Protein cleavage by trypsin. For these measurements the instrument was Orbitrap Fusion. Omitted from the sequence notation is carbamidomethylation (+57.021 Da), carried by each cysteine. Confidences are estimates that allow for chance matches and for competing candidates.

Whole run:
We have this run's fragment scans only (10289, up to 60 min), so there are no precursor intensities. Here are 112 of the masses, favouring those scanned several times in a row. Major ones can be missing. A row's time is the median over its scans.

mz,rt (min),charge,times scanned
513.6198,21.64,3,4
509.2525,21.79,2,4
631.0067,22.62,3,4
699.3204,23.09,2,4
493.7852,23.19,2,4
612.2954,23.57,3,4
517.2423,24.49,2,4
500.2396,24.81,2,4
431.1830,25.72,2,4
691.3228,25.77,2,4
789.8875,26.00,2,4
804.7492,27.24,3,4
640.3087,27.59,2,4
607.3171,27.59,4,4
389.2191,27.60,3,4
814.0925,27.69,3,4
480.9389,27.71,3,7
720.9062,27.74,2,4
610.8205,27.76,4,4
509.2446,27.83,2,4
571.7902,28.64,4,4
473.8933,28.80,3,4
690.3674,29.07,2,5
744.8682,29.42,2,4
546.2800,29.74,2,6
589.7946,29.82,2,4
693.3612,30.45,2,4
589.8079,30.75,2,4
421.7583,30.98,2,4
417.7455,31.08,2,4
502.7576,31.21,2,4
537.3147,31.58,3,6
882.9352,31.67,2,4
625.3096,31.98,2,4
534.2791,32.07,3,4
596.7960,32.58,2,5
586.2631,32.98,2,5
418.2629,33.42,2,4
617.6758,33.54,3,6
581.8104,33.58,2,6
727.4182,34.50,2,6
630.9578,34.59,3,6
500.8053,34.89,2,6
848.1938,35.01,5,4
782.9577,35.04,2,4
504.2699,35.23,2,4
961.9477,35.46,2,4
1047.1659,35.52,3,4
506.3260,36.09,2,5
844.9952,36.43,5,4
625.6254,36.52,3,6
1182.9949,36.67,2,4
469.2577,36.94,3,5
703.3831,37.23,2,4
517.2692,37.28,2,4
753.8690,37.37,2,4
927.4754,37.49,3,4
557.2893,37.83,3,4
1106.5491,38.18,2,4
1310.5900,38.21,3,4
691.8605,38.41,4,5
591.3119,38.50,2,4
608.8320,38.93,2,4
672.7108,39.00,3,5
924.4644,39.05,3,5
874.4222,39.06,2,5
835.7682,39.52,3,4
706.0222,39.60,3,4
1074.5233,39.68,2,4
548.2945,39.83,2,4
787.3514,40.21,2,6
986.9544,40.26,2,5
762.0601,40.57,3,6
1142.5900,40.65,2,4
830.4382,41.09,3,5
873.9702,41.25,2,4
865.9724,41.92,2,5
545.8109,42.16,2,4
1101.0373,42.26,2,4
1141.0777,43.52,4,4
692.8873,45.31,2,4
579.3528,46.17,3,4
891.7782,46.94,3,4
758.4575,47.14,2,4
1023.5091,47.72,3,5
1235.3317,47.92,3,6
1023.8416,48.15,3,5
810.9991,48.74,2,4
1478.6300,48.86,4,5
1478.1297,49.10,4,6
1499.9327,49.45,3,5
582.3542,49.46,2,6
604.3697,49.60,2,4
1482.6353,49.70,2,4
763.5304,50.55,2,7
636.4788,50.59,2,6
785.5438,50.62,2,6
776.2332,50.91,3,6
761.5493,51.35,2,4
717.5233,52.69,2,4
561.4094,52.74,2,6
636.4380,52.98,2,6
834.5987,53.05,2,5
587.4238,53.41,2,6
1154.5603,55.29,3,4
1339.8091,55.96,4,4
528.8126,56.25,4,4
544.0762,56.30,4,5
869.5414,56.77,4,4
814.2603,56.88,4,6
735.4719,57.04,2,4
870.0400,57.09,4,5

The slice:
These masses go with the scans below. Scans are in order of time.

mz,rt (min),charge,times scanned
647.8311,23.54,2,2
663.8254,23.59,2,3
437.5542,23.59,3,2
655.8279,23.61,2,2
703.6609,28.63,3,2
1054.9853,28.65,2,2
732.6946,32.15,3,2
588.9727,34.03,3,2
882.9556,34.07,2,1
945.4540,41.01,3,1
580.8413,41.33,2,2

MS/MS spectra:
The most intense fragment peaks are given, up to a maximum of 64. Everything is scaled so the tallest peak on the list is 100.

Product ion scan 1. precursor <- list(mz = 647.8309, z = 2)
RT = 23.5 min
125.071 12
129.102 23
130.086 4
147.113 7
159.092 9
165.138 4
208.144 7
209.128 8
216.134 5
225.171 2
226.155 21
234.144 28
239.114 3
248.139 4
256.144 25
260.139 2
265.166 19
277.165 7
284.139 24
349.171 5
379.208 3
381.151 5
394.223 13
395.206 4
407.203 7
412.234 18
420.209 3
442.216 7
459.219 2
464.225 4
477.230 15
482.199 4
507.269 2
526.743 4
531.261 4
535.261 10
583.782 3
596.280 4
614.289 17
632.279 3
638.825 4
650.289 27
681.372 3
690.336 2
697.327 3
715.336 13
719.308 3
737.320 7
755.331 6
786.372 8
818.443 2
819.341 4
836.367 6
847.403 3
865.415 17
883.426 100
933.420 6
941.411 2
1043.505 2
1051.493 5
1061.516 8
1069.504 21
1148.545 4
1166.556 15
Suggested sequence: KPWPATHGADSK (confidence 99%)
Ion assignments: 147.113 (y1); 234.144 (y2); 349.171 (y3); 420.209 (y4); 477.230 (y5); 614.289 (y6); 715.336 (y7); 786.372 (y8); 883.426 (y9); 442.216 (y9++); 1069.504 (y10); 535.261 (y10++); 1166.556 (y11); 583.782 (y11++); 226.155 (b2); 412.234 (b3); 681.372 (b6); 1061.516 (b10); 531.261 (b10++); 1148.545 (b11); 129.102 (y1-H2O); 130.086 (y1-NH3); 216.134 (y2-H2O); 459.219 (y5-H2O); 596.280 (y6-H2O); 697.327 (y7-H2O); 865.415 (y9-H2O); 1051.493 (y10-H2O); 526.743 (y10-NH3++); 208.144 (b2-H2O); 209.128 (b2-NH3); 394.223 (b3-H2O); 395.206 (b3-NH3); 1043.505 (b10-H2O); 638.825 (precursor-H2O++); 239.114 (internal TH); 256.144 (internal PW-CO); 284.139 (internal PW); 381.151 (internal HGAD); 407.203 (internal PATH); 464.225 (internal PATHG); 690.336 (internal PWPATH); 159.092 (imm. W)

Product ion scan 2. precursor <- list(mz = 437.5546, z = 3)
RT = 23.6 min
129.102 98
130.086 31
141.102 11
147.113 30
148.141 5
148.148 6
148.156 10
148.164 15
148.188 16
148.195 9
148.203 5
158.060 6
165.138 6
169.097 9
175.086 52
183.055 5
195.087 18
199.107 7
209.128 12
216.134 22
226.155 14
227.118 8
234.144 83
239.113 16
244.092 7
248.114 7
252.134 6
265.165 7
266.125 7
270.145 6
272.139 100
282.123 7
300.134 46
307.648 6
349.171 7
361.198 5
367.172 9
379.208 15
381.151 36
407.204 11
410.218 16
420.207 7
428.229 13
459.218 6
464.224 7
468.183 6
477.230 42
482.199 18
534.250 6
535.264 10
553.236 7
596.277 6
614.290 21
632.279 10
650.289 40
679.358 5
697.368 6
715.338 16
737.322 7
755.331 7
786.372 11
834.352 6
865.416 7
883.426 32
Relative to scan 1, this peptide measures about 15.99 Da heavier. Shared peaks include that scan's y2, y3, y4, y5, y6, y7, y8 and y9. Shifted by that mass: scan 1's b3 to 428.229, b6 to 697.368.
Suggested sequence: KPW[Oxidation]PATHGADSK (confidence 75%) / something unlisted (confidence 25%)
Ion assignments: 147.113 (y1); 234.144 (y2); 349.171 (y3); 175.086 (y3++); 420.207 (y4); 477.230 (y5); 614.290 (y6); 307.648 (y6++); 715.338 (y7); 786.372 (y8); 883.426 (y9); 226.155 (b2); 428.229 (b3); 697.368 (b6); 129.102 (y1-H2O); 130.086 (y1-NH3); 216.134 (y2-H2O); 459.218 (y5-H2O); 596.277 (y6-H2O); 865.416 (y9-H2O); 534.250 (y10-H2O++); 209.128 (b2-NH3); 410.218 (b3-H2O); 679.358 (b6-H2O); 141.102 (internal PA-CO); 169.097 (internal PA); 195.087 (internal HG); 239.113 (internal TH); 244.092 (internal GAD); 252.134 (internal PAT-H2O); 266.125 (internal HGA); 270.145 (internal PAT); 272.139 (internal PW[Oxidation]-CO); 300.134 (internal PW[Oxidation]); 367.172 (internal ATHG); 381.151 (internal HGAD); 407.204 (internal PATH); 464.224 (internal PATHG); 535.264 (internal PATHGA)

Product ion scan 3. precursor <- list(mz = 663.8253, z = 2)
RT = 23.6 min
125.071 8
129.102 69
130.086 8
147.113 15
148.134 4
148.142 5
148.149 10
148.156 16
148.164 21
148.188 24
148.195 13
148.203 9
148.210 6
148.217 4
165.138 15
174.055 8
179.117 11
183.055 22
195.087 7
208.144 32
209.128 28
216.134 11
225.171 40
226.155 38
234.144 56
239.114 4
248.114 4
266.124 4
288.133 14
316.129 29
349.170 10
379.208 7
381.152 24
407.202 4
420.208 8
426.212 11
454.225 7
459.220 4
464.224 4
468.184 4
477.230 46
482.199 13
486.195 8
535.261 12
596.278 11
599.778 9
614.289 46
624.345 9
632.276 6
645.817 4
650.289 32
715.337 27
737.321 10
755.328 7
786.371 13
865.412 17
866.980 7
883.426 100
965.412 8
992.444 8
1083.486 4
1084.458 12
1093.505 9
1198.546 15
Against scan 1, the neutral mass is about 31.99 Da heavier. Shared peaks include scan 1's y2, y3, y4, y5, y6, y7, y8 and y9. Moved by the same mass, divided by the ion's charge: scan 1's b10 to 1093.505, y11 to 1198.546, y11++ to 599.778.
Suggested sequence: KPW[Dioxidation]PATHGADSK (confidence 90%)
Ion assignments: 147.113 (y1); 234.144 (y2); 349.170 (y3); 420.208 (y4); 477.230 (y5); 614.289 (y6); 715.337 (y7); 786.371 (y8); 883.426 (y9); 1198.546 (y11); 599.778 (y11++); 226.155 (b2); 454.225 (b8++); 1093.505 (b10); 129.102 (y1-H2O); 130.086 (y1-NH3); 216.134 (y2-H2O); 459.220 (y5-H2O); 596.278 (y6-H2O); 865.412 (y9-H2O); 1083.486 (y10-H2O); 208.144 (b2-H2O); 209.128 (b2-NH3); 426.212 (b3-H2O); 195.087 (internal HG); 239.114 (internal TH); 266.124 (internal HGA); 288.133 (internal PW[Dioxidation]-CO); 316.129 (internal PW[Dioxidation]); 381.152 (internal HGAD); 407.202 (internal PATH); 464.224 (internal PATHG); 535.261 (internal PATHGA)

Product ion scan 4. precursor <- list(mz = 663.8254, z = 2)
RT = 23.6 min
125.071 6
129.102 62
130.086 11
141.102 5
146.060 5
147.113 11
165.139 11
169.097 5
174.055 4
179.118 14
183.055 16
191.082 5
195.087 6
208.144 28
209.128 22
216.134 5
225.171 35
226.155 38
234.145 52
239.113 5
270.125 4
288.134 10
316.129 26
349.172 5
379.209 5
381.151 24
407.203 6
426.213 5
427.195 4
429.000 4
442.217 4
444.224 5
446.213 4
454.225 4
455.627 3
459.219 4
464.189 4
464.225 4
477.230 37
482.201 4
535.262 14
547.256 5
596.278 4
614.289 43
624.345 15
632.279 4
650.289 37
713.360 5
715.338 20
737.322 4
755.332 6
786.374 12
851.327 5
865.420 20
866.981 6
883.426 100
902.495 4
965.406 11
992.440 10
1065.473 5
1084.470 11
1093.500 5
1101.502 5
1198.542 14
Same precursor as scan 3 and at about the same time. Shared peaks include scan 3's y2, y3, y5, y6, y7, y8, y9 and y11.
Suggested sequence: KPW[Dioxidation]PATHGADSK (confidence 90%)
Ion assignments: 147.113 (y1); 234.145 (y2); 349.172 (y3); 477.230 (y5); 614.289 (y6); 715.338 (y7); 786.374 (y8); 883.426 (y9); 442.217 (y9++); 1101.502 (y10); 1198.542 (y11); 226.155 (b2); 444.224 (b3); 713.360 (b6); 454.225 (b8++); 1093.500 (b10); 547.256 (b10++); 129.102 (y1-H2O); 130.086 (y1-NH3); 216.134 (y2-H2O); 459.219 (y5-H2O); 596.278 (y6-H2O); 865.420 (y9-H2O); 1084.470 (y10-NH3); 208.144 (b2-H2O); 209.128 (b2-NH3); 426.213 (b3-H2O); 427.195 (b3-NH3); 141.102 (internal PA-CO); 169.097 (internal PA); 195.087 (internal HG); 239.113 (internal TH); 288.134 (internal PW[Dioxidation]-CO); 316.129 (internal PW[Dioxidation]); 381.151 (internal HGAD); 407.203 (internal PATH); 464.225 (internal PATHG); 535.262 (internal PATHGA)

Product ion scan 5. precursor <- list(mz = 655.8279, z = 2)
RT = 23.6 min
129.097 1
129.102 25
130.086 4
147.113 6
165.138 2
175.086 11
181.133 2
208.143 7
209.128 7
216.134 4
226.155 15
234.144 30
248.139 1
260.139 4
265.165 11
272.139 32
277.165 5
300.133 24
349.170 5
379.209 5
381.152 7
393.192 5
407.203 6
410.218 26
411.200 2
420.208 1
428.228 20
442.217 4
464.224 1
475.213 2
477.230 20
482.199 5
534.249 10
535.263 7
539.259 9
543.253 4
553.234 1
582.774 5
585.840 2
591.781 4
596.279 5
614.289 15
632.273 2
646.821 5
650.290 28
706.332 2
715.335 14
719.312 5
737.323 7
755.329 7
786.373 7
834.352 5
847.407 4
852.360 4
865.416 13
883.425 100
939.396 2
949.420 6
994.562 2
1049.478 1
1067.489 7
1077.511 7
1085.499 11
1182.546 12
Compared with scan 1, this peptide measures about 15.99 Da heavier. Shared peaks include scan 1's y3, y4, y5, y6, y7, y8, y9 and y9++. Moved by the same mass, divided by the ion's charge: that scan's b3 to 428.228, b10 to 1077.511, b10++ to 539.259, y10 to 1085.499, y10++ to 543.253.
Suggested sequence: KPW[Oxidation]PATHGADSK (confidence 90%)
Ion assignments: 147.113 (y1); 234.144 (y2); 349.170 (y3); 420.208 (y4); 477.230 (y5); 614.289 (y6); 715.335 (y7); 786.373 (y8); 883.425 (y9); 442.217 (y9++); 1085.499 (y10); 543.253 (y10++); 1182.546 (y11); 591.781 (y11++); 226.155 (b2); 428.228 (b3); 1077.511 (b10); 539.259 (b10++); 582.774 (b11++); 129.102 (y1-H2O); 130.086 (y1-NH3); 216.134 (y2-H2O); 596.279 (y6-H2O); 865.416 (y9-H2O); 1067.489 (y10-H2O); 534.249 (y10-H2O++); 208.143 (b2-H2O); 209.128 (b2-NH3); 410.218 (b3-H2O); 411.200 (b3-NH3); 646.821 (precursor-H2O++); 272.139 (internal PW[Oxidation]-CO); 300.133 (internal PW[Oxidation]); 381.152 (internal HGAD); 407.203 (internal PATH); 464.224 (internal PATHG); 535.263 (internal PATHGA); 706.332 (internal PW[Oxidation]PATH)

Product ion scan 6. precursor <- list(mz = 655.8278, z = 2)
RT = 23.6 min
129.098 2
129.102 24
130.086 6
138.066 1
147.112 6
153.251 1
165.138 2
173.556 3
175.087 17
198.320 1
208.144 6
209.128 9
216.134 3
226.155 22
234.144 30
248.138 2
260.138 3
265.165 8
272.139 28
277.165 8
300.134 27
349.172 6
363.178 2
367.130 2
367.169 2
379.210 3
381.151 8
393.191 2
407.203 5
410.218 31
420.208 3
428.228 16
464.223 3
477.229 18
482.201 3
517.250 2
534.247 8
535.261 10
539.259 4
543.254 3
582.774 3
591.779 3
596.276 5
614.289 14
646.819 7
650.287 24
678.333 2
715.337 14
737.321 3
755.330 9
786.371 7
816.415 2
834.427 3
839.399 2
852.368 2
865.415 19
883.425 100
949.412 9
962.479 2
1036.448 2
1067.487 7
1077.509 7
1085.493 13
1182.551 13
The same precursor as scan 5 and at about the same time. The peaks in common include scan 5's y6, y7, y8, y9, y10, y10++, y11 and y11++.
Suggested sequence: KPW[Oxidation]PATHGADSK (confidence 90%)
Ion assignments: 147.112 (y1); 234.144 (y2); 349.172 (y3); 420.208 (y4); 477.229 (y5); 614.289 (y6); 715.337 (y7); 786.371 (y8); 883.425 (y9); 1085.493 (y10); 543.254 (y10++); 1182.551 (y11); 591.779 (y11++); 226.155 (b2); 428.228 (b3); 834.427 (b7); 962.479 (b9); 1077.509 (b10); 539.259 (b10++); 582.774 (b11++); 129.102 (y1-H2O); 130.086 (y1-NH3); 216.134 (y2-H2O); 596.276 (y6-H2O); 865.415 (y9-H2O); 1067.487 (y10-H2O); 534.247 (y10-H2O++); 208.144 (b2-H2O); 209.128 (b2-NH3); 410.218 (b3-H2O); 816.415 (b7-H2O); 646.819 (precursor-H2O++); 272.139 (internal PW[Oxidation]-CO); 300.134 (internal PW[Oxidation]); 367.169 (internal ATHG); 381.151 (internal HGAD); 407.203 (internal PATH); 464.223 (internal PATHG); 535.261 (internal PATHGA)

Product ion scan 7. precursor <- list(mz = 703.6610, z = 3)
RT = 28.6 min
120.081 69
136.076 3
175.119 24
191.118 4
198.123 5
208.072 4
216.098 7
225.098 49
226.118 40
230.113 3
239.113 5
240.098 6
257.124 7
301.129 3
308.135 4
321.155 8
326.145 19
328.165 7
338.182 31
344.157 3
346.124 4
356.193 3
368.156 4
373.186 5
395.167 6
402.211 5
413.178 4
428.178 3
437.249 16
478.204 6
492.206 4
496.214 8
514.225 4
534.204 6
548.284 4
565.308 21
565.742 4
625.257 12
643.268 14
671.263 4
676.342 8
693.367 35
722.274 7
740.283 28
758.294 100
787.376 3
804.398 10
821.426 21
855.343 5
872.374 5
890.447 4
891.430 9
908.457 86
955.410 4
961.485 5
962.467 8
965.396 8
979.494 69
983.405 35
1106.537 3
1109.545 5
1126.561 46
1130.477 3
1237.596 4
Suggested sequence: SHTSTEDPQFASQQQVYR (confidence 99%)
Ion assignments: 175.119 (y1); 338.182 (y2); 437.249 (y3); 565.308 (y4); 693.367 (y5); 821.426 (y6); 908.457 (y7); 979.494 (y8); 1126.561 (y9); 676.342 (y11++); 225.098 (b2); 326.145 (b3); 413.178 (b4); 514.225 (b5); 643.268 (b6); 758.294 (b7); 855.343 (b8); 428.178 (b8++); 983.405 (b9); 492.206 (b9++); 1130.477 (b10); 565.742 (b10++); 321.155 (y2-NH3); 548.284 (y4-NH3); 804.398 (y6-NH3); 890.447 (y7-H2O); 891.430 (y7-NH3); 961.485 (y8-H2O); 962.467 (y8-NH3); 1109.545 (y9-NH3); 1237.596 (y10-NH3); 308.135 (b3-H2O); 395.167 (b4-H2O); 496.214 (b5-H2O); 625.257 (b6-H2O); 740.283 (b7-H2O); 965.396 (b9-H2O); 955.410 (a9); 198.123 (internal PQ-CO); 216.098 (internal SQ); 226.118 (internal PQ); 239.113 (internal HT); 257.124 (internal QQ); 344.157 (internal SQQ); 346.124 (internal TED); 356.193 (internal QQV); 373.186 (internal PQF); 120.081 (imm. F); 136.076 (imm. Y)

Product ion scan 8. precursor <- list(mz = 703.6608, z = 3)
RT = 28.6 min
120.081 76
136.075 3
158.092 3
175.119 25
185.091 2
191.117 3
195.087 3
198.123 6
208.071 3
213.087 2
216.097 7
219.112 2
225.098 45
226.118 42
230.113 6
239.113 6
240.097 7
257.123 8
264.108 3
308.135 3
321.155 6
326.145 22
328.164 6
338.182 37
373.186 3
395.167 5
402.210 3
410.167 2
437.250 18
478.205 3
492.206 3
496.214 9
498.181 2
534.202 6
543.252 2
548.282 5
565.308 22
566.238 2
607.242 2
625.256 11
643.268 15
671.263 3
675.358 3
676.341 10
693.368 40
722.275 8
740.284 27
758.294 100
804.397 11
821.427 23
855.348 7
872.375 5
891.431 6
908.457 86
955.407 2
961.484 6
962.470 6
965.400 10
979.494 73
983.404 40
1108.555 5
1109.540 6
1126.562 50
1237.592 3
The same precursor as scan 7 and at about the same time. Recurring here: that scan's y3, y4, y5, y6, y7, y8, y9 and y11++.
Suggested sequence: SHTSTEDPQFASQQQVYR (confidence 99%)
Ion assignments: 175.119 (y1); 338.182 (y2); 437.250 (y3); 565.308 (y4); 693.368 (y5); 821.427 (y6); 908.457 (y7); 979.494 (y8); 1126.562 (y9); 676.341 (y11++); 225.098 (b2); 326.145 (b3); 643.268 (b6); 758.294 (b7); 855.348 (b8); 983.404 (b9); 492.206 (b9++); 158.092 (y1-NH3); 321.155 (y2-NH3); 548.282 (y4-NH3); 804.397 (y6-NH3); 891.431 (y7-NH3); 961.484 (y8-H2O); 962.470 (y8-NH3); 1108.555 (y9-H2O); 1109.540 (y9-NH3); 1237.592 (y10-NH3); 308.135 (b3-H2O); 395.167 (b4-H2O); 496.214 (b5-H2O); 625.256 (b6-H2O); 740.284 (b7-H2O); 965.400 (b9-H2O); 955.407 (a9); 185.091 (internal DP-CO); 191.117 (internal FA-CO); 198.123 (internal PQ-CO); 213.087 (internal DP); 216.097 (internal SQ); 219.112 (internal FA); 226.118 (internal PQ); 239.113 (internal HT); 257.123 (internal QQ); 373.186 (internal PQF); 120.081 (imm. F); 136.075 (imm. Y)

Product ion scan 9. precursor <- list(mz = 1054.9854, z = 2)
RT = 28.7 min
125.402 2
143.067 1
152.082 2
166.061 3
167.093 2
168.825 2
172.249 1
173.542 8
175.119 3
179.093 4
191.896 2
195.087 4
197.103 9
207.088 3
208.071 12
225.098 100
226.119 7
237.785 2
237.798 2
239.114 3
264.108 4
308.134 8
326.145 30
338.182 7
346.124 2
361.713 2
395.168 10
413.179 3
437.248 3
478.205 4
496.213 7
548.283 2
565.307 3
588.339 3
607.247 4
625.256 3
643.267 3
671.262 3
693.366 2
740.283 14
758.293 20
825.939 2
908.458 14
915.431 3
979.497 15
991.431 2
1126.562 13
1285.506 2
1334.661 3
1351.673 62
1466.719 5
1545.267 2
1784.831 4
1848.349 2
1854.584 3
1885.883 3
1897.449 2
Same neutral mass as scan 8, in a different charge state and at about the same time. Shared peaks include that scan's y1, y2, y3, y4, y5, y7, y8 and y9.
Suggested sequence: SHTSTEDPQFASQQQVYR (confidence 99%)
Ion assignments: 175.119 (y1); 338.182 (y2); 437.248 (y3); 565.307 (y4); 693.366 (y5); 908.458 (y7); 979.497 (y8); 1126.562 (y9); 1351.673 (y11); 225.098 (b2); 326.145 (b3); 413.179 (b4); 643.267 (b6); 758.293 (b7); 548.283 (y4-NH3); 207.088 (b2-H2O); 308.134 (b3-H2O); 395.168 (b4-H2O); 496.213 (b5-H2O); 625.256 (b6-H2O); 740.283 (b7-H2O); 197.103 (a2); 226.119 (internal PQ); 239.114 (internal HT); 346.124 (internal TED)

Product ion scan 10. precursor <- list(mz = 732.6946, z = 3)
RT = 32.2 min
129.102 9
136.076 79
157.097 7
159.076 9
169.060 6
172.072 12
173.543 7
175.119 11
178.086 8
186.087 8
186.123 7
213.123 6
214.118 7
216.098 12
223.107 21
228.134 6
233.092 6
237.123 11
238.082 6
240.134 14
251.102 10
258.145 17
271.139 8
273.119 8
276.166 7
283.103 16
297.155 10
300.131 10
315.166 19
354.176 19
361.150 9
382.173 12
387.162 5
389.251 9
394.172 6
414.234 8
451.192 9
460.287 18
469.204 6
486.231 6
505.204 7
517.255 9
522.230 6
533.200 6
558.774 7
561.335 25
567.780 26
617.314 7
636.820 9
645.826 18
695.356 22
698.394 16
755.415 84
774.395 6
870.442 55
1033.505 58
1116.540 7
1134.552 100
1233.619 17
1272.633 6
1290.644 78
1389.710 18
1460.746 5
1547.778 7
Suggested sequence: unknown

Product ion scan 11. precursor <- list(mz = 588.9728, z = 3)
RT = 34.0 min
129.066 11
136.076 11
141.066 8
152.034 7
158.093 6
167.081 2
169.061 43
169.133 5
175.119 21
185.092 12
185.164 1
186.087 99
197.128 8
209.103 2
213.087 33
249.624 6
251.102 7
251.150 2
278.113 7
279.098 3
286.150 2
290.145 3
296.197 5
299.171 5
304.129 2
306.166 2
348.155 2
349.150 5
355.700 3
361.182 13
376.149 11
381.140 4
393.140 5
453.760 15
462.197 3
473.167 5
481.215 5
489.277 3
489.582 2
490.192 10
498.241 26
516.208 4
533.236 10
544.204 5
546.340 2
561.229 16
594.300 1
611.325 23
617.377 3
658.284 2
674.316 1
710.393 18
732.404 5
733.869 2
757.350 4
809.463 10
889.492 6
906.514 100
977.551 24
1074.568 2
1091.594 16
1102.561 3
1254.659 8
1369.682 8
Suggested sequence: GQLPDYNAPVVLHADR (confidence 99%)
Ion assignments: 175.119 (y1); 290.145 (y2); 361.182 (y3); 498.241 (y4); 249.624 (y4++); 611.325 (y5); 306.166 (y5++); 710.393 (y6); 355.700 (y6++); 809.463 (y7); 906.514 (y8); 453.760 (y8++); 977.551 (y9); 489.277 (y9++); 1091.594 (y10); 1254.659 (y11); 1369.682 (y12); 733.869 (y13++); 489.582 (y13+++); 186.087 (b2); 299.171 (b3); 674.316 (b6); 481.215 (y4-NH3); 594.300 (y5-NH3); 889.492 (y8-NH3); 1074.568 (y10-NH3); 169.061 (b2-NH3); 158.093 (a2); 169.133 (internal PV-CO); 185.092 (internal PD-CO); 197.128 (internal PV); 209.103 (internal HA); 213.087 (internal PD); 251.102 (internal DY-CO); 251.150 (internal LH); 278.113 (internal YN); 279.098 (internal DY); 296.197 (internal PVV); 349.150 (internal YNA); 376.149 (internal PDY); 393.140 (internal DYN); 490.192 (internal PDYN); 546.340 (internal PVVLH); 561.229 (internal PDYNA); 617.377 (internal PVVLHA); 658.284 (internal PDYNAP); 136.076 (imm. Y)

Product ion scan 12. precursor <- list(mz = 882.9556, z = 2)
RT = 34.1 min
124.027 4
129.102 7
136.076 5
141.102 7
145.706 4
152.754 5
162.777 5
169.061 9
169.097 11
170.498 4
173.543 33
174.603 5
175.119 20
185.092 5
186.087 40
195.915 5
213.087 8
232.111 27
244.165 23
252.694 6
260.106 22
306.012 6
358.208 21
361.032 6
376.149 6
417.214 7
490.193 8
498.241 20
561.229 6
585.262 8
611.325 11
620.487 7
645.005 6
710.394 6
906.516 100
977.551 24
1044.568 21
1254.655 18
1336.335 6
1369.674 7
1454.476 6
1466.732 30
The same neutral mass as scan 11, at another charge and at about the same time. The peaks in common include that scan's y1, y4, y5, y6, y8, y9, y11 and y12.
Suggested sequence: GQLPDYNAPVVLHADR (confidence 99%)
Ion assignments: 175.119 (y1); 498.241 (y4); 611.325 (y5); 710.394 (y6); 906.516 (y8); 977.551 (y9); 1254.655 (y11); 1369.674 (y12); 1466.732 (y13); 186.087 (b2); 169.061 (b2-NH3); 141.102 (internal AP-CO); 169.097 (internal AP); 185.092 (internal PD-CO); 213.087 (internal PD); 376.149 (internal PDY); 490.193 (internal PDYN); 561.229 (internal PDYNA); 136.076 (imm. Y)

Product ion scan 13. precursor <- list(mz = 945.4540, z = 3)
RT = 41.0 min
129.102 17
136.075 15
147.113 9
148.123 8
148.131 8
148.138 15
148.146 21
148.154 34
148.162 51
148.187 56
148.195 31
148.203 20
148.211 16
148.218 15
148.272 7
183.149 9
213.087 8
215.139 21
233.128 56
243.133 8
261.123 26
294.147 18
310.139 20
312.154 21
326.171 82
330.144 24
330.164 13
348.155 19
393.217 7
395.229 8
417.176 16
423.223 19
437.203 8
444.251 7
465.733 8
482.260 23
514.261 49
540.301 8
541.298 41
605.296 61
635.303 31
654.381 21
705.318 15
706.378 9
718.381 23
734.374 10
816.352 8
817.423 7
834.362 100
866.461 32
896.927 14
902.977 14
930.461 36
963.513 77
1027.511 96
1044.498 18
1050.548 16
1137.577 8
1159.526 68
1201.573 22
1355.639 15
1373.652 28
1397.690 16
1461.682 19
Suggested sequence: KENGEFEPLDLTPYSSPPDLPDVM[Oxidation]K (confidence 99%)
Ion assignments: 147.113 (y1); 294.147 (y2); 393.217 (y3); 605.296 (y5); 718.381 (y6); 930.461 (y8); 465.733 (y8++); 1027.511 (y9); 514.261 (y9++); 1201.573 (y11); 1461.682 (y13); 705.318 (b6); 834.362 (b7); 1044.498 (b9); 1159.526 (b10); 1373.652 (b12); 129.102 (y1-H2O); 541.298 (y5-CH4SO); 654.381 (y6-CH4SO); 866.461 (y8-CH4SO); 963.513 (y9-CH4SO); 482.260 (y9-CH4SO++); 1050.548 (y10-CH4SO); 1137.577 (y11-CH4SO); 1397.690 (y13-CH4SO); 816.352 (b7-H2O); 1355.639 (b12-H2O); 310.139 (internal PPD); 312.154 (internal PDV); 326.171 (internal PLD); 330.144 (internal PYS-H2O); 330.164 (internal DLT); 348.155 (internal PYS); 423.223 (internal PPDL); 540.301 (internal PLDLT); 635.303 (internal PPDLPD); 136.075 (imm. Y)

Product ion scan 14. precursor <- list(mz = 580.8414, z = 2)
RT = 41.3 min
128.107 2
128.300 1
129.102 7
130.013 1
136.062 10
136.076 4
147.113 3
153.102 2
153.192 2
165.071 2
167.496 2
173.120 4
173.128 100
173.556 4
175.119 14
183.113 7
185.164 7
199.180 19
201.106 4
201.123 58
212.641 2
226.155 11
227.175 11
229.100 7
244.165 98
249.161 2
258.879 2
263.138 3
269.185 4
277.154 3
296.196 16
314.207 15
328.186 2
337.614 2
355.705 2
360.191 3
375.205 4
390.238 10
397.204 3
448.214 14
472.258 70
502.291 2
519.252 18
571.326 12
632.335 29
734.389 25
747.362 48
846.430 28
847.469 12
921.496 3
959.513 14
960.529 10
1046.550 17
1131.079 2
Suggested sequence: SIIIYVPMPK (confidence 99%)
Ion assignments: 147.113 (y1); 244.165 (y2); 375.205 (y3); 472.258 (y4); 571.326 (y5); 734.389 (y6); 847.469 (y7); 201.123 (b2); 314.207 (b3); 129.102 (y1-H2O); 226.155 (y2-H2O); 183.113 (b2-H2O); 296.196 (b3-H2O); 173.128 (a2); 199.180 (internal II-CO); 201.106 (internal PM-CO); 227.175 (internal II); 229.100 (internal PM); 249.161 (internal IY-CO); 263.138 (internal YV); 277.154 (internal IY); 360.191 (internal YVP); 390.238 (internal IIY); 136.076 (imm. Y)

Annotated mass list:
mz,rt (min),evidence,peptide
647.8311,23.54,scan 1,KPWPATHGADSK
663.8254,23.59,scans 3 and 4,KPW[Dioxidation]PATHGADSK
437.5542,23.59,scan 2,KPW[Oxidation]PATHGADSK (uncertain)
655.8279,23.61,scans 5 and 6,KPW[Oxidation]PATHGADSK
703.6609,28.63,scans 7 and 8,SHTSTEDPQFASQQQVYR
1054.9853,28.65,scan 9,SHTSTEDPQFASQQQVYR
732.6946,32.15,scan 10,not assigned
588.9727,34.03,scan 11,GQLPDYNAPVVLHADR
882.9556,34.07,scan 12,GQLPDYNAPVVLHADR
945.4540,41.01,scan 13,KENGEFEPLDLTPYSSPPDLPDVM[Oxidation]K
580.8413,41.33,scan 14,SIIIYVPMPK